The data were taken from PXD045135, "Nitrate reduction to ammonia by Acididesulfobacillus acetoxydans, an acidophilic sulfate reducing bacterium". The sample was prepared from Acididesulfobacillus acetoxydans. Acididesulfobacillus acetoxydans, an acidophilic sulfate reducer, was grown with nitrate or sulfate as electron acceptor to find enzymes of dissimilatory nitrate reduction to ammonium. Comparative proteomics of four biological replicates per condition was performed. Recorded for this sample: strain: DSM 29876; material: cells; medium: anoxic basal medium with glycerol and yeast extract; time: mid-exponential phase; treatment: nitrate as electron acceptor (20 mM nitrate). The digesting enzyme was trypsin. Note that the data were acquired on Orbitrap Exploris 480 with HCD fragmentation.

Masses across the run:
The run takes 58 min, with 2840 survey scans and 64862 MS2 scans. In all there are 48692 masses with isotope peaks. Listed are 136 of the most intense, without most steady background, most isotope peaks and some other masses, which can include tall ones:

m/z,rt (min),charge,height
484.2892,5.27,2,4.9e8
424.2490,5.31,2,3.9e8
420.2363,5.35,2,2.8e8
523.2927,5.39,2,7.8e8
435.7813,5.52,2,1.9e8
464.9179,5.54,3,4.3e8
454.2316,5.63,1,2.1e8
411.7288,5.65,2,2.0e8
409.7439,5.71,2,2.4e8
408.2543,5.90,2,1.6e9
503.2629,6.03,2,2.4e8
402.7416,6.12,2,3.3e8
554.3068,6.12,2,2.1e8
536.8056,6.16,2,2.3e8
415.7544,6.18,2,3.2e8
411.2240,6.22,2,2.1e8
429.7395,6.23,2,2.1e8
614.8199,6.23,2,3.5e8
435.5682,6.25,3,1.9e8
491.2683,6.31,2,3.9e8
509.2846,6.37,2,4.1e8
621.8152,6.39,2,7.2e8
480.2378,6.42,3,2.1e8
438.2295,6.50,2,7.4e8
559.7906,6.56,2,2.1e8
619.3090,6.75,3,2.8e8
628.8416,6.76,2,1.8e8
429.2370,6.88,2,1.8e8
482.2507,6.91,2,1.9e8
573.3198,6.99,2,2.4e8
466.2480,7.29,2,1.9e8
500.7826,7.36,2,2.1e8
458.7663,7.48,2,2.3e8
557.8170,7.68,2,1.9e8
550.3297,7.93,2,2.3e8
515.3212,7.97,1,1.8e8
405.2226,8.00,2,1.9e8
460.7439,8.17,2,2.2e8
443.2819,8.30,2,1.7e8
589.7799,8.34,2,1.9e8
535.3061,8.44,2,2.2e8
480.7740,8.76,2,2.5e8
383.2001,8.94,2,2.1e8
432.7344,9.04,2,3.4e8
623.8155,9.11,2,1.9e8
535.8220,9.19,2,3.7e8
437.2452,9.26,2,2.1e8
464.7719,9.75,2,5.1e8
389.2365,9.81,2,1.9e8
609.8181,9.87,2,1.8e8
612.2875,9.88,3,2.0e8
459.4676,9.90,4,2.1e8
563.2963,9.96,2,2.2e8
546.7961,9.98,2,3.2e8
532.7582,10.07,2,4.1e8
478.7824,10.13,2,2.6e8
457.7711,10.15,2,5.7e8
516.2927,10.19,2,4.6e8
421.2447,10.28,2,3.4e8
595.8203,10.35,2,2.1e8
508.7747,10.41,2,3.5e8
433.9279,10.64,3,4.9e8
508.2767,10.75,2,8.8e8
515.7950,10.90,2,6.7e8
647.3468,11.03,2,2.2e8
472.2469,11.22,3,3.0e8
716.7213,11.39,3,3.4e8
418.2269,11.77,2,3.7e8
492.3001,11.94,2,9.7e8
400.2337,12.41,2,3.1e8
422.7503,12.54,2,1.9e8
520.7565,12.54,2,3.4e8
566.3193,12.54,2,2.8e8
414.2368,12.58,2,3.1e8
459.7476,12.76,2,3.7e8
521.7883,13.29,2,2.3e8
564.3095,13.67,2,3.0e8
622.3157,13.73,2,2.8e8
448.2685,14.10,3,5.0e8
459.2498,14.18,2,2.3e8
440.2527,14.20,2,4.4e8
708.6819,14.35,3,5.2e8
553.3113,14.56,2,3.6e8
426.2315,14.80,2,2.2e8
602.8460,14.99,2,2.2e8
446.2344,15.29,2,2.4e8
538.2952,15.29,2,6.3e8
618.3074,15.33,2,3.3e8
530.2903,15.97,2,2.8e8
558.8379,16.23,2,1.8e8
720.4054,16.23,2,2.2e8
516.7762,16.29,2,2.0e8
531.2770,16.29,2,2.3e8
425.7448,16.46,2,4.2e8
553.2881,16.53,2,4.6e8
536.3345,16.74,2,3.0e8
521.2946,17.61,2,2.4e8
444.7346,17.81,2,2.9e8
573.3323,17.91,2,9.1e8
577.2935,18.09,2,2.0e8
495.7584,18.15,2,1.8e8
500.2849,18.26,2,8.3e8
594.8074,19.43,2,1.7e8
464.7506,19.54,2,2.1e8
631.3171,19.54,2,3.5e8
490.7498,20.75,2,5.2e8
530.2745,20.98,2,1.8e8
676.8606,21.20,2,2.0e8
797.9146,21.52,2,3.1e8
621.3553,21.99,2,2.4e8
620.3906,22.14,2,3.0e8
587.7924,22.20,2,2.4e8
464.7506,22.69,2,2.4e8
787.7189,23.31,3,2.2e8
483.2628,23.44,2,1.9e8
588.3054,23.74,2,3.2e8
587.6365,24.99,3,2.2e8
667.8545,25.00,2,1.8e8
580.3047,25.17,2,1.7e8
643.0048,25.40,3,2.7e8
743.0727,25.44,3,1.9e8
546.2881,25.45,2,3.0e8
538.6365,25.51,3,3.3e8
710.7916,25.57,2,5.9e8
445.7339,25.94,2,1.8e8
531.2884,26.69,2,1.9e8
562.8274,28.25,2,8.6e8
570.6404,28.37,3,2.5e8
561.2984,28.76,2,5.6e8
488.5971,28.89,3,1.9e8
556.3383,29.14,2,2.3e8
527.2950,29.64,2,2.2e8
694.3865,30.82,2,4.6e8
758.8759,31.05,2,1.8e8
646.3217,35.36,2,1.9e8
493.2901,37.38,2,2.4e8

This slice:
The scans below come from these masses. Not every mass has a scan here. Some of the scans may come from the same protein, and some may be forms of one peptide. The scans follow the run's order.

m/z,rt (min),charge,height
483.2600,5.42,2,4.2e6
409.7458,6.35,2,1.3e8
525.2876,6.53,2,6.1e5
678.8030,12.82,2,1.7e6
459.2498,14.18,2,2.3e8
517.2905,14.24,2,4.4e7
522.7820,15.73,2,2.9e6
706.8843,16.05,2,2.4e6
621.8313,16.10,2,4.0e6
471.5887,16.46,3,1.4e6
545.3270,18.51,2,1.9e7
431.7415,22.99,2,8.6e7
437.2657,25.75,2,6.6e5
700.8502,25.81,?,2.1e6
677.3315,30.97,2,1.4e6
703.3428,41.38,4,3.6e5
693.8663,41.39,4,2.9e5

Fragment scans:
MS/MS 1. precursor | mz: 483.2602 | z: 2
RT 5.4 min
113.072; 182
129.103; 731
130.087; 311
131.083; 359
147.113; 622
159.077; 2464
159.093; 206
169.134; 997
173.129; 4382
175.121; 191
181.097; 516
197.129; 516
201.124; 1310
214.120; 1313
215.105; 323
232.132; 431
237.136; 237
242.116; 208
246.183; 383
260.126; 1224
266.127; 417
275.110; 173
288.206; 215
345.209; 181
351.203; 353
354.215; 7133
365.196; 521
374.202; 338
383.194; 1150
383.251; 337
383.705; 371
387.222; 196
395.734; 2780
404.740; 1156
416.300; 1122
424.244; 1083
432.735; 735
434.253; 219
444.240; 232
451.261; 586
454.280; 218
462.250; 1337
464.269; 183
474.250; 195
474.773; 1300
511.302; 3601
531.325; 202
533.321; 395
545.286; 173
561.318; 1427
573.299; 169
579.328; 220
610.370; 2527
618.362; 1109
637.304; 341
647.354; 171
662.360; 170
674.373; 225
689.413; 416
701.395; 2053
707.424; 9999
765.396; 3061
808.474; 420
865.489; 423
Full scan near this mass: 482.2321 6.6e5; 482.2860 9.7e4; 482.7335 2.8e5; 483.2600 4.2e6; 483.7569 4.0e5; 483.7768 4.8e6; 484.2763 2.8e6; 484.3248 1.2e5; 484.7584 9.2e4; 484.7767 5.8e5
Proposed sequence: TVM[Oxidation]SDIRK [very strong, 99%]
Protein: Pyridoxal 5'-phosphate synthase subunit PdxS (pdxS, A0A8S0XAI0)
Peak labels:
113.072; 182 [?]
129.103; 731 [y1-18]
130.087; 311 [y1-17]
131.083; 359 [?]
147.113; 622 [y1]
159.077; 2464 [?]
159.093; 206 [?]
169.134; 997 [?]
173.129; 4382 [a2]
175.121; 191 [?]
181.097; 516 [?]
197.129; 516 [?]
201.124; 1310 [b2]
214.120; 1313 [?]
215.105; 323 [?]
232.132; 431 [?]
237.136; 237 [?]
242.116; 208 [?]
246.183; 383 [?]
260.126; 1224 [?]
266.127; 417 [?]
275.110; 173 [?]
288.206; 215 [?]
345.209; 181 [?]
351.203; 353 [?]
354.215; 7133 [?]
365.196; 521 [?]
374.202; 338 [?]
383.194; 1150 [?]
383.251; 337 [?]
383.705; 371 [?]
387.222; 196 [?]
395.734; 2780 [?]
404.740; 1156 [?]
416.300; 1122 [y3]
424.244; 1083 [?]
432.735; 735 [y7^2+]
434.253; 219 [?]
444.240; 232 [?]
451.261; 586 [prec-64^2+]
454.280; 218 [?]
462.250; 1337 [?]
464.269; 183 [?]
474.250; 195 [prec-18^2+]
474.773; 1300 [?]
511.302; 3601 [?]
531.325; 202 [y4]
533.321; 395 [?]
545.286; 173 [?]
561.318; 1427 [?]
573.299; 169 [?]
579.328; 220 [?]
610.370; 2527 [?]
618.362; 1109 [y5]
637.304; 341 [?]
647.354; 171 [?]
662.360; 170 [?]
674.373; 225 [?]
689.413; 416 [?]
701.395; 2053 [y6-64]
707.424; 9999 [?]
765.396; 3061 [y6]
808.474; 420 [?]
865.489; 423 [?]
Apparently also in the isolation window: TGTPVGAHVK (2+), giving b2 159.077, y2 246.183, b3 260.126, y4 454.280, y5 511.302, y6 610.370, y7 707.424, y8 808.474, y9 865.489

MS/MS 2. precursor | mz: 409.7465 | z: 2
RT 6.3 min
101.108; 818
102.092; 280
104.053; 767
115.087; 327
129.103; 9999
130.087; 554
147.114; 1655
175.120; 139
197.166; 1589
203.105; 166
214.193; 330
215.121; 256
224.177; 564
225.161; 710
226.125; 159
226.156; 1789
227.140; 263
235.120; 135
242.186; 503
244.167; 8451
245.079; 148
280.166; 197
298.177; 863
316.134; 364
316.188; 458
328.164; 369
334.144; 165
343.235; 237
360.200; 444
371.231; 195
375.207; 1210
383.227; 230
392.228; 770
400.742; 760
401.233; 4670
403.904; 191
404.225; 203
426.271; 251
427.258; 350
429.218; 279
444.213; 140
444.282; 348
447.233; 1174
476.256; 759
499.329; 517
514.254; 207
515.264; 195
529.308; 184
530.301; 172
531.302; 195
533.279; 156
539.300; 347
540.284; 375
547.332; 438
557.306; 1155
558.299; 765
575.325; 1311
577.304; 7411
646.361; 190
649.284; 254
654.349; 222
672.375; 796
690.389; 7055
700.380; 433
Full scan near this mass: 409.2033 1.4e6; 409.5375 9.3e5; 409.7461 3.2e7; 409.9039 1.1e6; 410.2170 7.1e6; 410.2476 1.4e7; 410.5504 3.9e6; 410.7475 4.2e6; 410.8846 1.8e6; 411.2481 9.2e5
Proposed sequence: KLTTMPK [very strong, 99%]
Protein: Pyridoxal 5'-phosphate synthase subunit PdxS (pdxS, A0A8S0XAI0)
Peak labels:
101.108; 818 [a1]
102.092; 280 [?]
104.053; 767 [Imm-M]
115.087; 327 [?]
129.103; 9999 [y1-18]
130.087; 554 [y1-17]
147.114; 1655 [y1]
175.120; 139 [?]
197.166; 1589 [?]
203.105; 166 [int TT]
214.193; 330 [a2]
215.121; 256 [?]
224.177; 564 [b2-18]
225.161; 710 [b2-17]
226.125; 159 [?]
226.156; 1789 [y2-18]
227.140; 263 [y2-17]
235.120; 135 [?]
242.186; 503 [b2]
244.167; 8451 [y2]
245.079; 148 [?]
280.166; 197 [?]
298.177; 863 [int LTT-18]
316.134; 364 [int TTM-18]
316.188; 458 [int LTT]
328.164; 369 [?]
334.144; 165 [int TTM]
343.235; 237 [b3]
360.200; 444 [?]
371.231; 195 [?]
375.207; 1210 [y3]
383.227; 230 [?]
392.228; 770 [?]
400.742; 760 [prec-18^2+]
401.233; 4670 [prec-17^2+]
403.904; 191 [?]
404.225; 203 [?]
426.271; 251 [b4-18]
427.258; 350 [b4-17]
429.218; 279 [?]
444.213; 140 [?]
444.282; 348 [b4]
447.233; 1174 [?]
476.256; 759 [y4]
499.329; 517 [?]
514.254; 207 [?]
515.264; 195 [?]
529.308; 184 [?]
530.301; 172 [?]
531.302; 195 [?]
533.279; 156 [?]
539.300; 347 [?]
540.284; 375 [?]
547.332; 438 [a5]
557.306; 1155 [?]
558.299; 765 [b5-17]
575.325; 1311 [b5]
577.304; 7411 [y5]
646.361; 190 [?]
649.284; 254 [?]
654.349; 222 [?]
672.375; 796 [b6]
690.389; 7055 [y6]
700.380; 433 [?]
Apparently also in the isolation window: AKDELPQSGAGR (3+), giving y1 175.120, y4 360.200, b4 444.213, y5 447.233, b6 654.349

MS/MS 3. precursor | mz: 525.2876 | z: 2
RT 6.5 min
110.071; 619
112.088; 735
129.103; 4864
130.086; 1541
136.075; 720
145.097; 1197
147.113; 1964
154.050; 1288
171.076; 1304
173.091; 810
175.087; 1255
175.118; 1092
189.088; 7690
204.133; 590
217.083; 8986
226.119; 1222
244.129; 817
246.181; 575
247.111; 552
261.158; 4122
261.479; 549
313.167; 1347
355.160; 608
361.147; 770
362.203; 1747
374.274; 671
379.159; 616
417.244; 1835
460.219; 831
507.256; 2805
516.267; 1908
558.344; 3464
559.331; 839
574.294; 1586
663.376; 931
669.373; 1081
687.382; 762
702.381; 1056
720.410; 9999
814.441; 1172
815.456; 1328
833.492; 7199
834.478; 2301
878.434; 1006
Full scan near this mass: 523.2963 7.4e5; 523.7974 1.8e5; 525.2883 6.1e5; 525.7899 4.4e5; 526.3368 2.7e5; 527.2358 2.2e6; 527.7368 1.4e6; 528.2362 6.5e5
Proposed sequence: SEIGSW[Oxidation]KVK [moderate, 75%]
Protein: Pyridoxal 5'-phosphate synthase subunit PdxS (pdxS, A0A8S0XAI0), if the peptide is right
Peak labels:
110.071; 619 [?]
112.088; 735 [?]
129.103; 4864 [y1-18]
130.086; 1541 [y1-17]
136.075; 720 [?]
145.097; 1197 [?]
147.113; 1964 [y1]
154.050; 1288 [?]
171.076; 1304 [?]
173.091; 810 [?]
175.087; 1255 [?]
175.118; 1092 [?]
189.088; 7690 [a2]
204.133; 590 [?]
217.083; 8986 [b2]
226.119; 1222 [?]
244.129; 817 [?]
246.181; 575 [y2]
247.111; 552 [?]
261.158; 4122 [?]
261.479; 549 [?]
313.167; 1347 [?]
355.160; 608 [?]
361.147; 770 [?]
362.203; 1747 [?]
374.274; 671 [y3]
379.159; 616 [?]
417.244; 1835 [y7^2+]
460.219; 831 [int IGSW[Oxidation]]
507.256; 2805 [?]
516.267; 1908 [?]
558.344; 3464 [?]
559.331; 839 [y4-17]
574.294; 1586 [?]
663.376; 931 [y5]
669.373; 1081 [?]
687.382; 762 [?]
702.381; 1056 [y6-18]
720.410; 9999 [y6]
814.441; 1172 [?]
815.456; 1328 [?]
833.492; 7199 [y7]
834.478; 2301 [?]
878.434; 1006 [?]

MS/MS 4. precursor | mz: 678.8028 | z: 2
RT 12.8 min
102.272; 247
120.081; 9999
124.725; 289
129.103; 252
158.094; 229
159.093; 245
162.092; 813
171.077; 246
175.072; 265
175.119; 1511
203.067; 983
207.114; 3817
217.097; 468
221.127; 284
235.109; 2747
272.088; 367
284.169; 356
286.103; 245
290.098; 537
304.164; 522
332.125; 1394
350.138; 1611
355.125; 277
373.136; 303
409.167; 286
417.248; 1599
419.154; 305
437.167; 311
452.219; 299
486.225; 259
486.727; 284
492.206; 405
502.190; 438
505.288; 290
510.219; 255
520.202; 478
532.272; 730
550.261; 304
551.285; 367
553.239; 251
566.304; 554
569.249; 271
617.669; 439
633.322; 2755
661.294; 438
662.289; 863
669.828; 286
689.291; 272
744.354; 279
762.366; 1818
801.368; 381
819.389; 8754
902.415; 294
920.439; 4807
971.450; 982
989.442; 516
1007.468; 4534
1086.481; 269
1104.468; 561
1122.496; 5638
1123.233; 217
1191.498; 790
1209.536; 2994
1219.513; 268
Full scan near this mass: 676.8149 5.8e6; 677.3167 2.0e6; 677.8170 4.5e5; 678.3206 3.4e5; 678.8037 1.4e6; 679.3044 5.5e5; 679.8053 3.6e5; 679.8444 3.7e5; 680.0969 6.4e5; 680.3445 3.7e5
Proposed sequence: FSDSTGETDIER [very strong, 99%]
Protein: TIGR02688 protein (DEACI_0025, A0A8S0X1F5)
Peak labels:
102.272; 247 [?]
120.081; 9999 [Imm-F]
124.725; 289 [?]
129.103; 252 [?]
158.094; 229 [y1-17]
159.093; 245 [?]
162.092; 813 [?]
171.077; 246 [?]
175.072; 265 [int SD-28]
175.119; 1511 [y1]
203.067; 983 [int SD]
207.114; 3817 [a2]
217.097; 468 [b2-18]
221.127; 284 [?]
235.109; 2747 [b2]
272.088; 367 [int SDS-18]
284.169; 356 [?]
286.103; 245 [?]
290.098; 537 [int SDS]
304.164; 522 [y2]
332.125; 1394 [b3-18]
350.138; 1611 [b3]
355.125; 277 [?]
373.136; 303 [?]
409.167; 286 [?]
417.248; 1599 [y3]
419.154; 305 [b4-18]
437.167; 311 [b4]
452.219; 299 [?]
486.225; 259 [?]
486.727; 284 [?]
492.206; 405 [?]
502.190; 438 [?]
505.288; 290 [?]
510.219; 255 [?]
520.202; 478 [b5-18]
532.272; 730 [y4]
550.261; 304 [?]
551.285; 367 [?]
553.239; 251 [y10-17^2+]
566.304; 554 [?]
569.249; 271 [?]
617.669; 439 [?]
633.322; 2755 [y5]
661.294; 438 [?]
662.289; 863 [?]
669.828; 286 [?]
689.291; 272 [?]
744.354; 279 [y6-18]
762.366; 1818 [y6]
801.368; 381 [y7-18]
819.389; 8754 [y7]
902.415; 294 [y8-18]
920.439; 4807 [y8]
971.450; 982 [?]
989.442; 516 [?]
1007.468; 4534 [y9]
1086.481; 269 [?]
1104.468; 561 [?]
1122.496; 5638 [y10]
1123.233; 217 [?]
1191.498; 790 [?]
1209.536; 2994 [y11]
1219.513; 268 [?]

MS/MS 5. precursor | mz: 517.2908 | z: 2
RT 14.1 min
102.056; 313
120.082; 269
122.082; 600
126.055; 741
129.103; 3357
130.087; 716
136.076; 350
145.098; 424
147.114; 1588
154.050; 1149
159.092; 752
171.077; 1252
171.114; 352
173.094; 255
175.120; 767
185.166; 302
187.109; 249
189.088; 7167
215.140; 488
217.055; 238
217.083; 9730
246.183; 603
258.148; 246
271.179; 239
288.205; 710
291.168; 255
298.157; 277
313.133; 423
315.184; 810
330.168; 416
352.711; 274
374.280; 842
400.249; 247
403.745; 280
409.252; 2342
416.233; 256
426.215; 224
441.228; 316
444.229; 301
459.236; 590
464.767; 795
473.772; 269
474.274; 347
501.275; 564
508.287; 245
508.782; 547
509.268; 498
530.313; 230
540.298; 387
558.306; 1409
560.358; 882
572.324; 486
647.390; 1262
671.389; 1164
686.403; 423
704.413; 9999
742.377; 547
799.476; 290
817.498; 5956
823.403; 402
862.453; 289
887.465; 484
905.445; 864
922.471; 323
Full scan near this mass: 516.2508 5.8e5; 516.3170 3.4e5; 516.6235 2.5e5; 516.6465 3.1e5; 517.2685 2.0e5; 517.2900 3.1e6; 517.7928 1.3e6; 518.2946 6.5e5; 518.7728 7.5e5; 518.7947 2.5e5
Proposed sequence: SEIGSWKVK [very strong, 99%]
Protein: Pyridoxal 5'-phosphate synthase subunit PdxS (pdxS, A0A8S0XAI0)
Peak labels:
102.056; 313 [Imm-E]
120.082; 269 [?]
122.082; 600 [?]
126.055; 741 [?]
129.103; 3357 [y1-18]
130.087; 716 [y1-17]
136.076; 350 [?]
145.098; 424 [?]
147.114; 1588 [y1]
154.050; 1149 [?]
159.092; 752 [Imm-W]
171.077; 1252 [?]
171.114; 352 [int IG]
173.094; 255 [?]
175.120; 767 [?]
185.166; 302 [?]
187.109; 249 [?]
189.088; 7167 [a2]
215.140; 488 [?]
217.055; 238 [?]
217.083; 9730 [b2]
246.183; 603 [y2]
258.148; 246 [int IGS]
271.179; 239 [?]
288.205; 710 [?]
291.168; 255 [?]
298.157; 277 [?]
313.133; 423 [?]
315.184; 810 [int WK]
330.168; 416 [b3]
352.711; 274 [y6^2+]
374.280; 842 [y3]
400.249; 247 [y7-18^2+]
403.745; 280 [?]
409.252; 2342 [y7^2+]
416.233; 256 [?]
426.215; 224 [?]
441.228; 316 [?]
444.229; 301 [int IGSW]
459.236; 590 [int GSWK]
464.767; 795 [y8-18^2+]
473.772; 269 [y8^2+]
474.274; 347 [?]
501.275; 564 [?]
508.287; 245 [prec-18^2+]
508.782; 547 [prec-17^2+]
509.268; 498 [?]
530.313; 230 [?]
540.298; 387 [?]
558.306; 1409 [?]
560.358; 882 [y4]
572.324; 486 [?]
647.390; 1262 [y5]
671.389; 1164 [?]
686.403; 423 [y6-18]
704.413; 9999 [y6]
742.377; 547 [?]
799.476; 290 [?]
817.498; 5956 [y7]
823.403; 402 [?]
862.453; 289 [?]
887.465; 484 [b8]
905.445; 864 [?]
922.471; 323 [?]

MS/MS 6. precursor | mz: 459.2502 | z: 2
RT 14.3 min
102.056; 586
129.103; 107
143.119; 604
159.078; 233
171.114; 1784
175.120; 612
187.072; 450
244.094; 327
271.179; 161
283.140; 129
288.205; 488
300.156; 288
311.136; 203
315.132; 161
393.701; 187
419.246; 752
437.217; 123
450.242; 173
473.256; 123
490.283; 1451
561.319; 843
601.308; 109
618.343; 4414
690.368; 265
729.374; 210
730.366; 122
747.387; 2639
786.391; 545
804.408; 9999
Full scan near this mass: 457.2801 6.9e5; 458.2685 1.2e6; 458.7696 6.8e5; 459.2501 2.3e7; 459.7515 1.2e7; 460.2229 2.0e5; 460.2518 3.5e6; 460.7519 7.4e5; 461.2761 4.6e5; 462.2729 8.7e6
Proposed sequence: IGEGAAMIR [very strong, 99%]
Protein: Pyridoxal 5'-phosphate synthase subunit PdxS (pdxS, A0A8S0XAI0)
Peak labels:
102.056; 586 [Imm-E]
129.103; 107 [?]
143.119; 604 [a2]
159.078; 233 [int GE-28]
171.114; 1784 [b2]
175.120; 612 [y1]
187.072; 450 [int GE]
244.094; 327 [int GEG]
271.179; 161 [y2-17]
283.140; 129 [?]
288.205; 488 [y2]
300.156; 288 [b3]
311.136; 203 [?]
315.132; 161 [int GEGA]
393.701; 187 [y8-18^2+]
419.246; 752 [y3]
437.217; 123 [?]
450.242; 173 [prec-18^2+]
473.256; 123 [y4-17]
490.283; 1451 [y4]
561.319; 843 [y5]
601.308; 109 [?]
618.343; 4414 [y6]
690.368; 265 [?]
729.374; 210 [y7-18]
730.366; 122 [y7-17]
747.387; 2639 [y7]
786.391; 545 [y8-18]
804.408; 9999 [y8]

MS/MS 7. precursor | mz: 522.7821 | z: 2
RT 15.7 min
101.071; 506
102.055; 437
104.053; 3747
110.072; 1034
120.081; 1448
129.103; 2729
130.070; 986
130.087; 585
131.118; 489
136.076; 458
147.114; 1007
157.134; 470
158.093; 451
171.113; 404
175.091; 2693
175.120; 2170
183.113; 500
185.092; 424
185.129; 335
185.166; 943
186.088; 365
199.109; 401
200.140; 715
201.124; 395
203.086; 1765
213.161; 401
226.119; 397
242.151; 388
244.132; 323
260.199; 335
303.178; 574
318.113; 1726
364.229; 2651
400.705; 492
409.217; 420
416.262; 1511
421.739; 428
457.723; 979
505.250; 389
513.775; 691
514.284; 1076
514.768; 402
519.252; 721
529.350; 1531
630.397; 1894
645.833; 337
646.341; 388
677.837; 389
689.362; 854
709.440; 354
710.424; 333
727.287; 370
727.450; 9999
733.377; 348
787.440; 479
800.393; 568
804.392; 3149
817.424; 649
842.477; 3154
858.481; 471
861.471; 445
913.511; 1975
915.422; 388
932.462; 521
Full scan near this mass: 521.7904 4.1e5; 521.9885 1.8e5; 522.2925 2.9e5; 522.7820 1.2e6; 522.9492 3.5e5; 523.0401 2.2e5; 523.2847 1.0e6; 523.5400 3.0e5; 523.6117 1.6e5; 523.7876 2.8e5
Proposed sequence: MADPTIIQR [very strong, 99%]
Protein: Pyridoxal 5'-phosphate synthase subunit PdxS (pdxS, A0A8S0XAI0)
Peak labels:
101.071; 506 [Imm-Q]
102.055; 437 [?]
104.053; 3747 [Imm-M]
110.072; 1034 [?]
120.081; 1448 [?]
129.103; 2729 [?]
130.070; 986 [?]
130.087; 585 [?]
131.118; 489 [?]
136.076; 458 [?]
147.114; 1007 [?]
157.134; 470 [?]
158.093; 451 [y1-17]
171.113; 404 [int PT-28]
175.091; 2693 [a2]
175.120; 2170 [y1]
183.113; 500 [?]
185.092; 424 [?]
185.129; 335 [?]
185.166; 943 [?]
186.088; 365 [?]
199.109; 401 [int PT]
200.140; 715 [?]
201.124; 395 [?]
203.086; 1765 [b2]
213.161; 401 [?]
226.119; 397 [?]
242.151; 388 [int IQ]
244.132; 323 [?]
260.199; 335 [?]
303.178; 574 [y2]
318.113; 1726 [b3]
364.229; 2651 [y6^2+]
400.705; 492 [?]
409.217; 420 [?]
416.262; 1511 [y3]
421.739; 428 [y7^2+]
457.723; 979 [?]
505.250; 389 [?]
513.775; 691 [prec-18^2+]
514.284; 1076 [?]
514.768; 402 [?]
519.252; 721 [?]
529.350; 1531 [y4]
630.397; 1894 [y5]
645.833; 337 [?]
646.341; 388 [?]
677.837; 389 [?]
689.362; 854 [?]
709.440; 354 [y6-18]
710.424; 333 [y6-17]
727.287; 370 [?]
727.450; 9999 [y6]
733.377; 348 [?]
787.440; 479 [?]
800.393; 568 [?]
804.392; 3149 [?]
817.424; 649 [?]
842.477; 3154 [y7]
858.481; 471 [?]
861.471; 445 [?]
913.511; 1975 [y8]
915.422; 388 [?]
932.462; 521 [?]

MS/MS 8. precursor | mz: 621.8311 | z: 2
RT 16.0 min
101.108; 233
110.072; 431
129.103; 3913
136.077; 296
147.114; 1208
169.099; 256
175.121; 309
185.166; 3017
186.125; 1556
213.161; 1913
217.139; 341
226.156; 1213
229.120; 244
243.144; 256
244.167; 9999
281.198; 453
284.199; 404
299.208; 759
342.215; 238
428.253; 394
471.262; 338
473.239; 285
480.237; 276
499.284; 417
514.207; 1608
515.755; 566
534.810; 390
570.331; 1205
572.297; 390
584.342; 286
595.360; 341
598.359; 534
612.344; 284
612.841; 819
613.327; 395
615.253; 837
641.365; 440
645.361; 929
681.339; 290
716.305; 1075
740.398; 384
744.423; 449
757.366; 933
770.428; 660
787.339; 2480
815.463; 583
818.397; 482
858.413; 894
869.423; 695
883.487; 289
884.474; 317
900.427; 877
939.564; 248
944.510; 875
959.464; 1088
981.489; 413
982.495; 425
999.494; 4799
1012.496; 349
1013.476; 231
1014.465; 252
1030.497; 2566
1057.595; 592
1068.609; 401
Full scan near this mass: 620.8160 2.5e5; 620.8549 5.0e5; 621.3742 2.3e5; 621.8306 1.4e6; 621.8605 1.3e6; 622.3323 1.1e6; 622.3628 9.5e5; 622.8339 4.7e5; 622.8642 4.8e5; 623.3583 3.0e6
Proposed sequence: VLATTHFNDPK [very strong, 99%]
Protein: Pyridoxal 5'-phosphate synthase subunit PdxS (pdxS, A0A8S0XAI0)
Peak labels:
101.108; 233 [Imm-K]
110.072; 431 [Imm-H]
129.103; 3913 [y1-18]
136.077; 296 [?]
147.114; 1208 [y1]
169.099; 256 [?]
175.121; 309 [?]
185.166; 3017 [a2]
186.125; 1556 [?]
213.161; 1913 [b2]
217.139; 341 [?]
226.156; 1213 [y2-18]
229.120; 244 [?]
243.144; 256 [?]
244.167; 9999 [y2]
281.198; 453 [?]
284.199; 404 [b3]
299.208; 759 [?]
342.215; 238 [?]
428.253; 394 [?]
471.262; 338 [?]
473.239; 285 [y4]
480.237; 276 [y8^2+]
499.284; 417 [?]
514.207; 1608 [int HFND]
515.755; 566 [y9^2+]
534.810; 390 [?]
570.331; 1205 [?]
572.297; 390 [y10^2+]
584.342; 286 [?]
595.360; 341 [?]
598.359; 534 [?]
612.344; 284 [?]
612.841; 819 [?]
613.327; 395 [?]
615.253; 837 [?]
641.365; 440 [?]
645.361; 929 [?]
681.339; 290 [?]
716.305; 1075 [?]
740.398; 384 [?]
744.423; 449 [?]
757.366; 933 [y6]
770.428; 660 [b7]
787.339; 2480 [?]
815.463; 583 [?]
818.397; 482 [?]
858.413; 894 [y7]
869.423; 695 [?]
883.487; 289 [?]
884.474; 317 [b8]
900.427; 877 [?]
939.564; 248 [?]
944.510; 875 [?]
959.464; 1088 [y8]
981.489; 413 [b9-18]
982.495; 425 [b9-18 13C]
999.494; 4799 [b9]
1012.496; 349 [y9-18]
1013.476; 231 [y9-17]
1014.465; 252 [?]
1030.497; 2566 [y9]
1057.595; 592 [?]
1068.609; 401 [?]

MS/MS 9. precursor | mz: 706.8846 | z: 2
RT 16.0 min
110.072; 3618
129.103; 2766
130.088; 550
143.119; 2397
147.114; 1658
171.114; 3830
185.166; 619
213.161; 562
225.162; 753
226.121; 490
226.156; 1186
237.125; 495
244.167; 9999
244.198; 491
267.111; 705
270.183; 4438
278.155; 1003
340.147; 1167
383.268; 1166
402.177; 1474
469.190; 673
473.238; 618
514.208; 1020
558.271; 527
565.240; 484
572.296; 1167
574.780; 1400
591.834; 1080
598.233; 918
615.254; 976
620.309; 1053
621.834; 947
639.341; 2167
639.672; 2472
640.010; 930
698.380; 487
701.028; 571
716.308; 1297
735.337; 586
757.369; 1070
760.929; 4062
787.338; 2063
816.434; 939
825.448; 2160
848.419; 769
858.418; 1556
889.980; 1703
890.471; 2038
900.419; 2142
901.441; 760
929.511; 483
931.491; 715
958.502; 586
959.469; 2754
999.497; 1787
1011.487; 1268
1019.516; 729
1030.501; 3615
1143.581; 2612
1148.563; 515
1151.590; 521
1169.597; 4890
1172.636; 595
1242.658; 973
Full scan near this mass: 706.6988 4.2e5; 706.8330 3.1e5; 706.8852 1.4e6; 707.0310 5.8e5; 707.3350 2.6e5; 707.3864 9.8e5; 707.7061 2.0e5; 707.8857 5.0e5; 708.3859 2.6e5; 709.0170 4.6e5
Relative to scan 8, this peptide measures about 170.11 Da heavier. Shared peaks include that scan's y1, y2, y4, y6, y7, y8, y9 and y10^2+. Shifted by that mass: that scan's b2 to 383.268 (b4 here), b9 to 1169.597 (b11 here).
Proposed sequence: AVVLATTHFNDPK [very strong, 99%]
Protein: Pyridoxal 5'-phosphate synthase subunit PdxS (pdxS, A0A8S0XAI0)
Peak labels:
110.072; 3618 [Imm-H]
129.103; 2766 [y1-18]
130.088; 550 [y1-17]
143.119; 2397 [a2]
147.114; 1658 [y1]
171.114; 3830 [b2]
185.166; 619 [int VL-28]
213.161; 562 [int VL]
225.162; 753 [?]
226.121; 490 [?]
226.156; 1186 [y2-18]
237.125; 495 [?]
244.167; 9999 [y2]
244.198; 491 [?]
267.111; 705 [?]
270.183; 4438 [b3]
278.155; 1003 [?]
340.147; 1167 [?]
383.268; 1166 [b4]
402.177; 1474 [?]
469.190; 673 [?]
473.238; 618 [y4]
514.208; 1020 [int HFND]
558.271; 527 [?]
565.240; 484 [?]
572.296; 1167 [y10^2+]
574.780; 1400 [?]
591.834; 1080 [?]
598.233; 918 [?]
615.254; 976 [?]
620.309; 1053 [y5]
621.834; 947 [y11^2+]
639.341; 2167 [?]
639.672; 2472 [?]
640.010; 930 [?]
698.380; 487 [prec-17^2+]
701.028; 571 [?]
716.308; 1297 [?]
735.337; 586 [?]
757.369; 1070 [y6]
760.929; 4062 [?]
787.338; 2063 [?]
816.434; 939 [?]
825.448; 2160 [?]
848.419; 769 [?]
858.418; 1556 [y7]
889.980; 1703 [?]
890.471; 2038 [?]
900.419; 2142 [?]
901.441; 760 [?]
929.511; 483 [?]
931.491; 715 [?]
958.502; 586 [?]
959.469; 2754 [y8]
999.497; 1787 [?]
1011.487; 1268 [?]
1019.516; 729 [?]
1030.501; 3615 [y9]
1143.581; 2612 [y10]
1148.563; 515 [?]
1151.590; 521 [b11-18]
1169.597; 4890 [b11]
1172.636; 595 [?]
1242.658; 973 [y11]

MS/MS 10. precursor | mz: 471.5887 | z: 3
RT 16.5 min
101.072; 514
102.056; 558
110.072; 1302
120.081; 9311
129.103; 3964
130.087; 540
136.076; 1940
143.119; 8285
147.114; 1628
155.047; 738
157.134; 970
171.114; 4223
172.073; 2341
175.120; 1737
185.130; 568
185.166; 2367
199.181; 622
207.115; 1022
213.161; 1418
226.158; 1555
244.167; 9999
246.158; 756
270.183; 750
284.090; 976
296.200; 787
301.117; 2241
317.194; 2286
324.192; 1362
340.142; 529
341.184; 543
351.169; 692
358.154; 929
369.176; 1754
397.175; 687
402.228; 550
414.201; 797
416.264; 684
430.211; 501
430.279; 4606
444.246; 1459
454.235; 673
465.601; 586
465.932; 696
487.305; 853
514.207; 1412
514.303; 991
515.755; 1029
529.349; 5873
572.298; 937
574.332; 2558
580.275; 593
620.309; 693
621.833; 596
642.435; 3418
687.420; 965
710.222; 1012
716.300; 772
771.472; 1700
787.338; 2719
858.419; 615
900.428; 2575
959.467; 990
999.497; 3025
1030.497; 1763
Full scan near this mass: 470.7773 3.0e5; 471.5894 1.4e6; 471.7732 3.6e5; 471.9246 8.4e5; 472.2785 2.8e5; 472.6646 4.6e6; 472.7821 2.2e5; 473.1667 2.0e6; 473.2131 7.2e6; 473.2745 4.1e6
Same neutral mass as scan 9, in a different charge state and at about the same time. Recurring here: scan 9's y1, y2, y5, y7, y8, y9, y10^2+ and y11^2+.
Proposed sequence: AVVLATTHFNDPK [strong, 90%]
Protein: Pyridoxal 5'-phosphate synthase subunit PdxS (pdxS, A0A8S0XAI0)
Peak labels:
101.072; 514 [?]
102.056; 558 [?]
110.072; 1302 [Imm-H]
120.081; 9311 [Imm-F]
129.103; 3964 [y1-18]
130.087; 540 [y1-17]
136.076; 1940 [?]
143.119; 8285 [a2]
147.114; 1628 [y1]
155.047; 738 [?]
157.134; 970 [?]
171.114; 4223 [b2]
172.073; 2341 [?]
175.120; 1737 [?]
185.130; 568 [?]
185.166; 2367 [?]
199.181; 622 [?]
207.115; 1022 [?]
213.161; 1418 [?]
226.158; 1555 [y2-18]
244.167; 9999 [y2]
246.158; 756 [?]
270.183; 750 [b3]
284.090; 976 [?]
296.200; 787 [?]
301.117; 2241 [?]
317.194; 2286 [?]
324.192; 1362 [?]
340.142; 529 [?]
341.184; 543 [y3-18]
351.169; 692 [?]
358.154; 929 [?]
369.176; 1754 [?]
397.175; 687 [?]
402.228; 550 [?]
414.201; 797 [?]
416.264; 684 [?]
430.211; 501 [?]
430.279; 4606 [?]
444.246; 1459 [?]
454.235; 673 [?]
465.601; 586 [?]
465.932; 696 [?]
487.305; 853 [?]
514.207; 1412 [int HFND]
514.303; 991 [?]
515.755; 1029 [y9^2+]
529.349; 5873 [?]
572.298; 937 [y10^2+]
574.332; 2558 [?]
580.275; 593 [?]
620.309; 693 [y5]
621.833; 596 [y11^2+]
642.435; 3418 [?]
687.420; 965 [?]
710.222; 1012 [?]
716.300; 772 [?]
771.472; 1700 [?]
787.338; 2719 [?]
858.419; 615 [y7]
900.428; 2575 [?]
959.467; 990 [y8]
999.497; 3025 [?]
1030.497; 1763 [y9]
Apparently also in the isolation window: GNELVLAAR (2+), giving b2 172.073, y1 175.120, y2 246.158, b3 301.117, y3 317.194, b4 414.201, y4 430.279, y5 529.349, y6 642.435

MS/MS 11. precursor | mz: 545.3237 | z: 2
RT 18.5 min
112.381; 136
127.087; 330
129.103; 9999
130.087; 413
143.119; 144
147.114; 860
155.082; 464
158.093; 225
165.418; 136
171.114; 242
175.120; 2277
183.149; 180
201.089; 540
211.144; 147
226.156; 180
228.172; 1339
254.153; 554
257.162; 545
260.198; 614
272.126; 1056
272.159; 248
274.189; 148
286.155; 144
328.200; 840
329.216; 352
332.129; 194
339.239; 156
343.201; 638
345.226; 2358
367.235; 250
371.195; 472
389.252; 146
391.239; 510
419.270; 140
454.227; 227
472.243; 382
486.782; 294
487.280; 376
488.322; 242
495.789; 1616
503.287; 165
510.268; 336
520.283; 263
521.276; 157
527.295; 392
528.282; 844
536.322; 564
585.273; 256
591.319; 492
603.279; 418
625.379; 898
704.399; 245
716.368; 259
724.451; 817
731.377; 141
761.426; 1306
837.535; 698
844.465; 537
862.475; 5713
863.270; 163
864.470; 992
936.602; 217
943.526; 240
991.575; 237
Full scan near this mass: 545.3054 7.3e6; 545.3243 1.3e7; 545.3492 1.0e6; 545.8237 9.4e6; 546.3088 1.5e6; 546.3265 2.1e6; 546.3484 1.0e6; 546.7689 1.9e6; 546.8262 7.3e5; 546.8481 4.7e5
Proposed sequence: VKTGLAEMLK [very strong, 99%]
Protein: Pyridoxal 5'-phosphate synthase subunit PdxS (pdxS, A0A8S0XAI0)
Peak labels:
112.381; 136 [?]
127.087; 330 [?]
129.103; 9999 [y1-18]
130.087; 413 [y1-17]
143.119; 144 [?]
147.114; 860 [y1]
155.082; 464 [?]
158.093; 225 [?]
165.418; 136 [?]
171.114; 242 [?]
175.120; 2277 [?]
183.149; 180 [?]
201.089; 540 [?]
211.144; 147 [b2-17]
226.156; 180 [?]
228.172; 1339 [b2]
254.153; 554 [?]
257.162; 545 [?]
260.198; 614 [y2]
272.126; 1056 [?]
272.159; 248 [int TGL]
274.189; 148 [?]
286.155; 144 [?]
328.200; 840 [?]
329.216; 352 [b3]
332.129; 194 [int AEM]
339.239; 156 [?]
343.201; 638 [int TGLA]
345.226; 2358 [?]
367.235; 250 [?]
371.195; 472 [int GLAE]
389.252; 146 [?]
391.239; 510 [y3]
419.270; 140 [?]
454.227; 227 [?]
472.243; 382 [?]
486.782; 294 [y9-18^2+]
487.280; 376 [y9-17^2+]
488.322; 242 [?]
495.789; 1616 [y9^2+]
503.287; 165 [?]
510.268; 336 [?]
520.283; 263 [y4]
521.276; 157 [?]
527.295; 392 [?]
528.282; 844 [?]
536.322; 564 [prec-18^2+]
585.273; 256 [?]
591.319; 492 [y5]
603.279; 418 [?]
625.379; 898 [?]
704.399; 245 [y6]
716.368; 259 [?]
724.451; 817 [?]
731.377; 141 [?]
761.426; 1306 [y7]
837.535; 698 [?]
844.465; 537 [y8-18]
862.475; 5713 [y8]
863.270; 163 [?]
864.470; 992 [?]
936.602; 217 [?]
943.526; 240 [b9]
991.575; 237 [?]
Apparently also in the isolation window: GPVLVHVLTR (2+), giving b2 155.082, y1 175.120, b3 254.153, b4 367.235, y3 389.252, y4 488.322, y5 625.379, y6 724.451, y7 837.535, y8 936.602

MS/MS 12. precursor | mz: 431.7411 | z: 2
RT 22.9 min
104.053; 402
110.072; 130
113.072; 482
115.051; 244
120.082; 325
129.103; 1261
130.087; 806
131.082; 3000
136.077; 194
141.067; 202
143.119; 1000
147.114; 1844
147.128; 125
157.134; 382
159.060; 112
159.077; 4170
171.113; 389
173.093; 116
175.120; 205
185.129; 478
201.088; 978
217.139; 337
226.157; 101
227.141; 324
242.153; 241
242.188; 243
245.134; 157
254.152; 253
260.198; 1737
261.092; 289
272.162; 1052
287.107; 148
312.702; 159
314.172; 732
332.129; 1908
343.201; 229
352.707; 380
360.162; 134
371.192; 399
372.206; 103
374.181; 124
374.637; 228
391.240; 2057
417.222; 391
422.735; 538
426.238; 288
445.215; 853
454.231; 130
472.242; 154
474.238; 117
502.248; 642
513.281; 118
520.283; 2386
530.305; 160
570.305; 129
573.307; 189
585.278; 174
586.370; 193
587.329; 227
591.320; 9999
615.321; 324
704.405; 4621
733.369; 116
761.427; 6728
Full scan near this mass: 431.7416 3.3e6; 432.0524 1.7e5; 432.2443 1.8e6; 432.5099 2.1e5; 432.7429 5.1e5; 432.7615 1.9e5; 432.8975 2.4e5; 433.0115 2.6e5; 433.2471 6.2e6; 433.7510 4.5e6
Relative to scan 11, this peptide measures about 227.17 Da lighter. Shared peaks include that scan's y1, y2, y3, y4, y5, y6 and y7.
Proposed sequence: TGLAEMLK [very strong, 99%]
Protein: Pyridoxal 5'-phosphate synthase subunit PdxS (pdxS, A0A8S0XAI0)
Peak labels:
104.053; 402 [Imm-M]
110.072; 130 [?]
113.072; 482 [?]
115.051; 244 [?]
120.082; 325 [?]
129.103; 1261 [y1-18]
130.087; 806 [y1-17]
131.082; 3000 [a2]
136.077; 194 [?]
141.067; 202 [b2-18]
143.119; 1000 [int GL-28]
147.114; 1844 [y1]
147.128; 125 [?]
157.134; 382 [int LA-28]
159.060; 112 [?]
159.077; 4170 [b2]
171.113; 389 [int GL]
173.093; 116 [int AE-28]
175.120; 205 [?]
185.129; 478 [int LA]
201.088; 978 [int AE]
217.139; 337 [int ML-28]
226.157; 101 [?]
227.141; 324 [?]
242.153; 241 [int GLA]
242.188; 243 [y2-18]
245.134; 157 [int ML]
254.152; 253 [b3-18]
260.198; 1737 [y2]
261.092; 289 [int EM]
272.162; 1052 [b3]
287.107; 148 [?]
312.702; 159 [?]
314.172; 732 [int LAE]
332.129; 1908 [int AEM]
343.201; 229 [b4]
352.707; 380 [y6^2+]
360.162; 134 [?]
371.192; 399 [int GLAE]
372.206; 103 [?]
374.181; 124 [?]
374.637; 228 [?]
391.240; 2057 [y3]
417.222; 391 [?]
422.735; 538 [prec-18^2+]
426.238; 288 [?]
445.215; 853 [int LAEM]
454.231; 130 [b5-18]
472.242; 154 [b5]
474.238; 117 [?]
502.248; 642 [?]
513.281; 118 [?]
520.283; 2386 [y4]
530.305; 160 [?]
570.305; 129 [?]
573.307; 189 [y5-18]
585.278; 174 [b6-18]
586.370; 193 [?]
587.329; 227 [?]
591.320; 9999 [y5]
615.321; 324 [?]
704.405; 4621 [y6]
733.369; 116 [?]
761.427; 6728 [y7]

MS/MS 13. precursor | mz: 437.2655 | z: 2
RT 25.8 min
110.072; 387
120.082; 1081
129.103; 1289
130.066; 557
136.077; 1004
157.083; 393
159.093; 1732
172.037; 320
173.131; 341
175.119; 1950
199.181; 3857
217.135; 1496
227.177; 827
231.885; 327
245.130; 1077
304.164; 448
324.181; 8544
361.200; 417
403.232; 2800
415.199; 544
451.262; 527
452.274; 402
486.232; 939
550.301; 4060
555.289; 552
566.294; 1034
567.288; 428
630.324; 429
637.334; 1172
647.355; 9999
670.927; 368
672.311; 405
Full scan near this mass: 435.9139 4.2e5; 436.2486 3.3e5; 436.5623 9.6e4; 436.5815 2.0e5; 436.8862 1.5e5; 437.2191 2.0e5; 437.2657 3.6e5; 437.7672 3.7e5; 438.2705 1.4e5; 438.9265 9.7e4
Proposed sequence: LLPFVER [very strong, 99%]
Protein: TIGR02688 protein (DEACI_0025, A0A8S0X1F5)
Peak labels:
110.072; 387 [?]
120.082; 1081 [Imm-F]
129.103; 1289 [?]
130.066; 557 [?]
136.077; 1004 [?]
157.083; 393 [?]
159.093; 1732 [?]
172.037; 320 [?]
173.131; 341 [?]
175.119; 1950 [y1]
199.181; 3857 [a2]
217.135; 1496 [int PF-28]
227.177; 827 [b2]
231.885; 327 [?]
245.130; 1077 [int PF]
304.164; 448 [y2]
324.181; 8544 [y5^2+]
361.200; 417 [?]
403.232; 2800 [y3]
415.199; 544 [?]
451.262; 527 [?]
452.274; 402 [?]
486.232; 939 [?]
550.301; 4060 [y4]
555.289; 552 [?]
566.294; 1034 [?]
567.288; 428 [?]
630.324; 429 [y5-17]
637.334; 1172 [?]
647.355; 9999 [y5]
670.927; 368 [?]
672.311; 405 [?]

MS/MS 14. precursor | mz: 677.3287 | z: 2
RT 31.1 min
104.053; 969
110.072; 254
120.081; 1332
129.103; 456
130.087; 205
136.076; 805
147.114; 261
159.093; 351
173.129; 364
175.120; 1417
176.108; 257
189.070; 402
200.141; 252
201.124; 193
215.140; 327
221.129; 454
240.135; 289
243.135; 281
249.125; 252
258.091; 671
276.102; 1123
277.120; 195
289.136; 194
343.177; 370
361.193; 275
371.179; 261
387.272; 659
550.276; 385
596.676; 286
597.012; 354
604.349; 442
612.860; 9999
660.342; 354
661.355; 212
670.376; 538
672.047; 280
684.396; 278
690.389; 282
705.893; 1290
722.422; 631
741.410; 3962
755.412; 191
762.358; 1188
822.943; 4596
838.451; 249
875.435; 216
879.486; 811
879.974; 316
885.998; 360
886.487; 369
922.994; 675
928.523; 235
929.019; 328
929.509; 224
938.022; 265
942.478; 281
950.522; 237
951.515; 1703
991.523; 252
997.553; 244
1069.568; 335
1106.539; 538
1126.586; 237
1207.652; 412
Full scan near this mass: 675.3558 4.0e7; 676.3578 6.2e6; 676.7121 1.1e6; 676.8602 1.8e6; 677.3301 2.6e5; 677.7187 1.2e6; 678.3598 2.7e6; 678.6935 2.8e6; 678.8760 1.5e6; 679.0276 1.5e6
Proposed sequence: TTFELPDFGGNR [strong, 90%]
Protein: TIGR02688 protein (DEACI_0025, A0A8S0X1F5)
Peak labels:
104.053; 969 [?]
110.072; 254 [?]
120.081; 1332 [Imm-F]
129.103; 456 [?]
130.087; 205 [?]
136.076; 805 [?]
147.114; 261 [?]
159.093; 351 [?]
173.129; 364 [?]
175.120; 1417 [y1]
176.108; 257 [?]
189.070; 402 [?]
200.141; 252 [?]
201.124; 193 [?]
215.140; 327 [?]
221.129; 454 [?]
240.135; 289 [?]
243.135; 281 [?]
249.125; 252 [?]
258.091; 671 [?]
276.102; 1123 [?]
277.120; 195 [?]
289.136; 194 [?]
343.177; 370 [?]
361.193; 275 [?]
371.179; 261 [?]
387.272; 659 [?]
550.276; 385 [y5]
596.676; 286 [?]
597.012; 354 [?]
604.349; 442 [?]
612.860; 9999 [?]
660.342; 354 [?]
661.355; 212 [?]
670.376; 538 [?]
672.047; 280 [?]
684.396; 278 [?]
690.389; 282 [?]
705.893; 1290 [?]
722.422; 631 [?]
741.410; 3962 [?]
755.412; 191 [?]
762.358; 1188 [y7]
822.943; 4596 [?]
838.451; 249 [?]
875.435; 216 [y8]
879.486; 811 [?]
879.974; 316 [?]
885.998; 360 [?]
886.487; 369 [?]
922.994; 675 [?]
928.523; 235 [?]
929.019; 328 [?]
929.509; 224 [?]
938.022; 265 [?]
942.478; 281 [?]
950.522; 237 [?]
951.515; 1703 [?]
991.523; 252 [?]
997.553; 244 [?]
1069.568; 335 [?]
1106.539; 538 [?]
1126.586; 237 [?]
1207.652; 412 [?]

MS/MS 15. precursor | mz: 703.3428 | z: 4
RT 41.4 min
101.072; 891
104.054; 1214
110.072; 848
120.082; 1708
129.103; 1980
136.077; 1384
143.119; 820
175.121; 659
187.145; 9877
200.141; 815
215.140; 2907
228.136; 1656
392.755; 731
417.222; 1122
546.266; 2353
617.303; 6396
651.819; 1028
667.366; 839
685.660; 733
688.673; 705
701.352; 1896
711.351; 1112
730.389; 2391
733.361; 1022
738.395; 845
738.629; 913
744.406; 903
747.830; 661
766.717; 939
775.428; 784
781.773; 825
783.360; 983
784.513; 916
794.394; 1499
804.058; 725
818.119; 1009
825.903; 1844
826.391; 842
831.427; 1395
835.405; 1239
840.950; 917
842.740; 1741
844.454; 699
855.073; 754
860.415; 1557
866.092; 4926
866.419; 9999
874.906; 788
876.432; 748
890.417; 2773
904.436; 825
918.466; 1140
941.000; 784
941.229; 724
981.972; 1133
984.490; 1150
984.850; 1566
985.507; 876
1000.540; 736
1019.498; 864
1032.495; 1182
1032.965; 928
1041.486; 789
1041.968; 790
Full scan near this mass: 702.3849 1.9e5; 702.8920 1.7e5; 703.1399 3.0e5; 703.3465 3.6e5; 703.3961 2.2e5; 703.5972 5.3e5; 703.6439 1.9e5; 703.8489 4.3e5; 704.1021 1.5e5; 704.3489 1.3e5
Proposed sequence: TLADISKDLGEAMPGLEISTIAENQR, carrying a calcium ion in place of two protons (+37.947 Da) at an undetermined site [strong, 90%]
Protein: Pyridoxal 5'-phosphate synthase subunit PdxS (pdxS, A0A8S0XAI0)
Peak labels:
101.072; 891 [Imm-Q]
104.054; 1214 [Imm-M]
110.072; 848 [?]
120.082; 1708 [?]
129.103; 1980 [?]
136.077; 1384 [?]
143.119; 820 [?]
175.121; 659 [y1]
187.145; 9877 [a2]
200.141; 815 [?]
215.140; 2907 [b2]
228.136; 1656 [?]
392.755; 731 [?]
417.222; 1122 [y3]
546.266; 2353 [y4]
617.303; 6396 [y5]
651.819; 1028 [?]
667.366; 839 [?]
685.660; 733 [?]
688.673; 705 [?]
701.352; 1896 [?]
711.351; 1112 [?]
730.389; 2391 [y6]
733.361; 1022 [y13^2+]
738.395; 845 [?]
738.629; 913 [?]
744.406; 903 [?]
747.830; 661 [?]
766.717; 939 [?]
775.428; 784 [?]
781.773; 825 [?]
783.360; 983 [?]
784.513; 916 [?]
794.394; 1499 [?]
804.058; 725 [y22^3+]
818.119; 1009 [?]
825.903; 1844 [?]
826.391; 842 [?]
831.427; 1395 [y7]
835.405; 1239 [?]
840.950; 917 [?]
842.740; 1741 [?]
844.454; 699 [b8]
855.073; 754 [?]
860.415; 1557 [?]
866.092; 4926 [y24^3+]
866.419; 9999 [y24^3+ 13C]
874.906; 788 [?]
876.432; 748 [?]
890.417; 2773 [b17^2+]
904.436; 825 [?]
918.466; 1140 [y8]
941.000; 784 [?]
941.229; 724 [?]
981.972; 1133 [b19-17^2+]
984.490; 1150 [?]
984.850; 1566 [?]
985.507; 876 [?]
1000.540; 736 [?]
1019.498; 864 [?]
1032.495; 1182 [b20-17^2+]
1032.965; 928 [y19-17^2+]
1041.486; 789 [y19^2+]
1041.968; 790 [?]

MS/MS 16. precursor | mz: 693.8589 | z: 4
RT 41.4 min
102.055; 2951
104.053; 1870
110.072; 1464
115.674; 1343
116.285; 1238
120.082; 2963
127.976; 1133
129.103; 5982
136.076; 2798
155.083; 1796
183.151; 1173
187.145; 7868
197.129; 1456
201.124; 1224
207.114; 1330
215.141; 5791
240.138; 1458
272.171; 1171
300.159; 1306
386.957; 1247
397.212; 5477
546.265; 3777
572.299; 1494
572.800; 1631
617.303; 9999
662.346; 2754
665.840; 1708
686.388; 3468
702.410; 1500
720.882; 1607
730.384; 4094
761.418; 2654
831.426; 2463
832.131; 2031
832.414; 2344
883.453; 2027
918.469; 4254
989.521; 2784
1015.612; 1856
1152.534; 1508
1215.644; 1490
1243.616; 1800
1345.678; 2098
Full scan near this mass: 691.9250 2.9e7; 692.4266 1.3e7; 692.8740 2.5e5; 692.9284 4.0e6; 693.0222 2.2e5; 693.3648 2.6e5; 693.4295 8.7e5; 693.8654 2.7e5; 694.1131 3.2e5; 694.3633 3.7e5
Against scan 15, the neutral mass is about 37.94 Da lighter. Recurring here: scan 15's b2, y4, y5, y6, y7 and y8.
Proposed sequence: TLADISKDLGEAMPGLEISTIAENQR [strong, 90%]
Protein: Pyridoxal 5'-phosphate synthase subunit PdxS (pdxS, A0A8S0XAI0)
Peak labels:
102.055; 2951 [Imm-E]
104.053; 1870 [Imm-M]
110.072; 1464 [?]
115.674; 1343 [?]
116.285; 1238 [?]
120.082; 2963 [?]
127.976; 1133 [?]
129.103; 5982 [?]
136.076; 2798 [?]
155.083; 1796 [int PG]
183.151; 1173 [?]
187.145; 7868 [a2]
197.129; 1456 [b2-18]
201.124; 1224 [int IS]
207.114; 1330 [?]
215.141; 5791 [b2]
240.138; 1458 [?]
272.171; 1171 [?]
300.159; 1306 [?]
386.957; 1247 [?]
397.212; 5477 [int PGLE]
546.265; 3777 [y4]
572.299; 1494 [b11^2+]
572.800; 1631 [b11^2+ 13C]
617.303; 9999 [y5]
662.346; 2754 [?]
665.840; 1708 [y12^2+]
686.388; 3468 [?]
702.410; 1500 [?]
720.882; 1607 [?]
730.384; 4094 [y6]
761.418; 2654 [?]
831.426; 2463 [y7]
832.131; 2031 [?]
832.414; 2344 [?]
883.453; 2027 [?]
918.469; 4254 [y8]
989.521; 2784 [?]
1015.612; 1856 [?]
1152.534; 1508 [?]
1215.644; 1490 [?]
1243.616; 1800 [?]
1345.678; 2098 [b13]

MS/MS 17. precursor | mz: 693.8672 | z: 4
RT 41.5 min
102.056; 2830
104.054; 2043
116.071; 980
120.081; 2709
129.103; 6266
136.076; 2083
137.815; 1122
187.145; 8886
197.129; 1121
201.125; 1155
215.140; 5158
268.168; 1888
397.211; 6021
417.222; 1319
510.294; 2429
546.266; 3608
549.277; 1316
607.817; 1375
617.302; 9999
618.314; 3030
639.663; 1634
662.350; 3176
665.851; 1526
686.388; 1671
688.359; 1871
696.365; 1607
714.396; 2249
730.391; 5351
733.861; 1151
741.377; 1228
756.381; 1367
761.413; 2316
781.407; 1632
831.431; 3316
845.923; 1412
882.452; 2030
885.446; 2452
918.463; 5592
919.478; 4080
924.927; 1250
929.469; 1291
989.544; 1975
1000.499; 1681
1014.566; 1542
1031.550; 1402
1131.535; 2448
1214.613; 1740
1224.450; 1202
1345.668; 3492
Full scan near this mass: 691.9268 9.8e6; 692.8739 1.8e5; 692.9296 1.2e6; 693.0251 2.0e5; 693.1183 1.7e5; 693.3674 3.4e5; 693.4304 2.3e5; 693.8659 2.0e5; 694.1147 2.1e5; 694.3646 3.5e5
The same precursor as scan 16 and at about the same time. Shared peaks include that scan's b2, b13, y4, y5, y6, y7, y8 and y12^2+.
Proposed sequence: TLADISKDLGEAMPGLEISTIAENQR [strong, 90%]
Protein: Pyridoxal 5'-phosphate synthase subunit PdxS (pdxS, A0A8S0XAI0)
Peak labels:
102.056; 2830 [Imm-E]
104.054; 2043 [Imm-M]
116.071; 980 [?]
120.081; 2709 [?]
129.103; 6266 [?]
136.076; 2083 [?]
137.815; 1122 [?]
187.145; 8886 [a2]
197.129; 1121 [b2-18]
201.125; 1155 [int IS]
215.140; 5158 [b2]
268.168; 1888 [b3-18]
397.211; 6021 [int PGLE]
417.222; 1319 [y3]
510.294; 2429 [int PGLEI]
546.266; 3608 [y4]
549.277; 1316 [?]
607.817; 1375 [b12^2+]
617.302; 9999 [y5]
618.314; 3030 [?]
639.663; 1634 [?]
662.350; 3176 [?]
665.851; 1526 [y12^2+]
686.388; 1671 [?]
688.359; 1871 [?]
696.365; 1607 [?]
714.396; 2249 [?]
730.391; 5351 [y6]
733.861; 1151 [?]
741.377; 1228 [b15-18^2+]
756.381; 1367 [?]
761.413; 2316 [?]
781.407; 1632 [?]
831.431; 3316 [y7]
845.923; 1412 [?]
882.452; 2030 [?]
885.446; 2452 [?]
918.463; 5592 [y8]
919.478; 4080 [b18-17^2+]
924.927; 1250 [?]
929.469; 1291 [?]
989.544; 1975 [?]
1000.499; 1681 [?]
1014.566; 1542 [b10]
1031.550; 1402 [y9]
1131.535; 2448 [?]
1214.613; 1740 [b12]
1224.450; 1202 [?]
1345.668; 3492 [b13]

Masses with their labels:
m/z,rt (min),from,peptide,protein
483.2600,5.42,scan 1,TVM[Oxidation]SDIRK,pdxS
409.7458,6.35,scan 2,KLTTMPK,pdxS
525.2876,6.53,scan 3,SEIGSW[Oxidation]KVK (uncertain),"pdxS, if the peptide is right"
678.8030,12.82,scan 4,FSDSTGETDIER,TIGR02688 protein (A0A8S0X1F5)
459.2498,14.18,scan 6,IGEGAAMIR,pdxS
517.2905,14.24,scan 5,SEIGSWKVK,pdxS
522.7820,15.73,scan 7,MADPTIIQR,pdxS
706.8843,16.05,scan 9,AVVLATTHFNDPK,pdxS
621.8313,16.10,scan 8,VLATTHFNDPK,pdxS
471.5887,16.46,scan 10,AVVLATTHFNDPK,pdxS
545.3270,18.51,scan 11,VKTGLAEMLK,pdxS
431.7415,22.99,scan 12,TGLAEMLK,pdxS
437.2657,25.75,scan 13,LLPFVER,TIGR02688 protein (A0A8S0X1F5)
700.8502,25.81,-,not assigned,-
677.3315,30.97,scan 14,TTFELPDFGGNR,TIGR02688 protein (A0A8S0X1F5)
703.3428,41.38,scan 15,"TLADISKDLGEAMPGLEISTIAENQR, carrying a calcium ion in place of two protons (+37.947 Da) at an undetermined site",pdxS
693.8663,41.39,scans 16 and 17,TLADISKDLGEAMPGLEISTIAENQR,pdxS

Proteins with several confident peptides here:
- Scans 1, 2, 5, 6, 7, 8, 9, 10, 11, 12, 15, 16 and 17: 10 peptides of Pyridoxal 5'-phosphate synthase subunit PdxS (pdxS, A0A8S0XAI0). These scans cover residues 2-18, 61-69, 139-147, 166-179 and 250-288 of its 294 residues. Scan 3 may belong here too.
- Scans 4, 13 and 14: 3 peptides of TIGR02688 protein (DEACI_0025, A0A8S0X1F5). These scans cover residues 42-53, 98-109 and 213-219 of its 482 residues.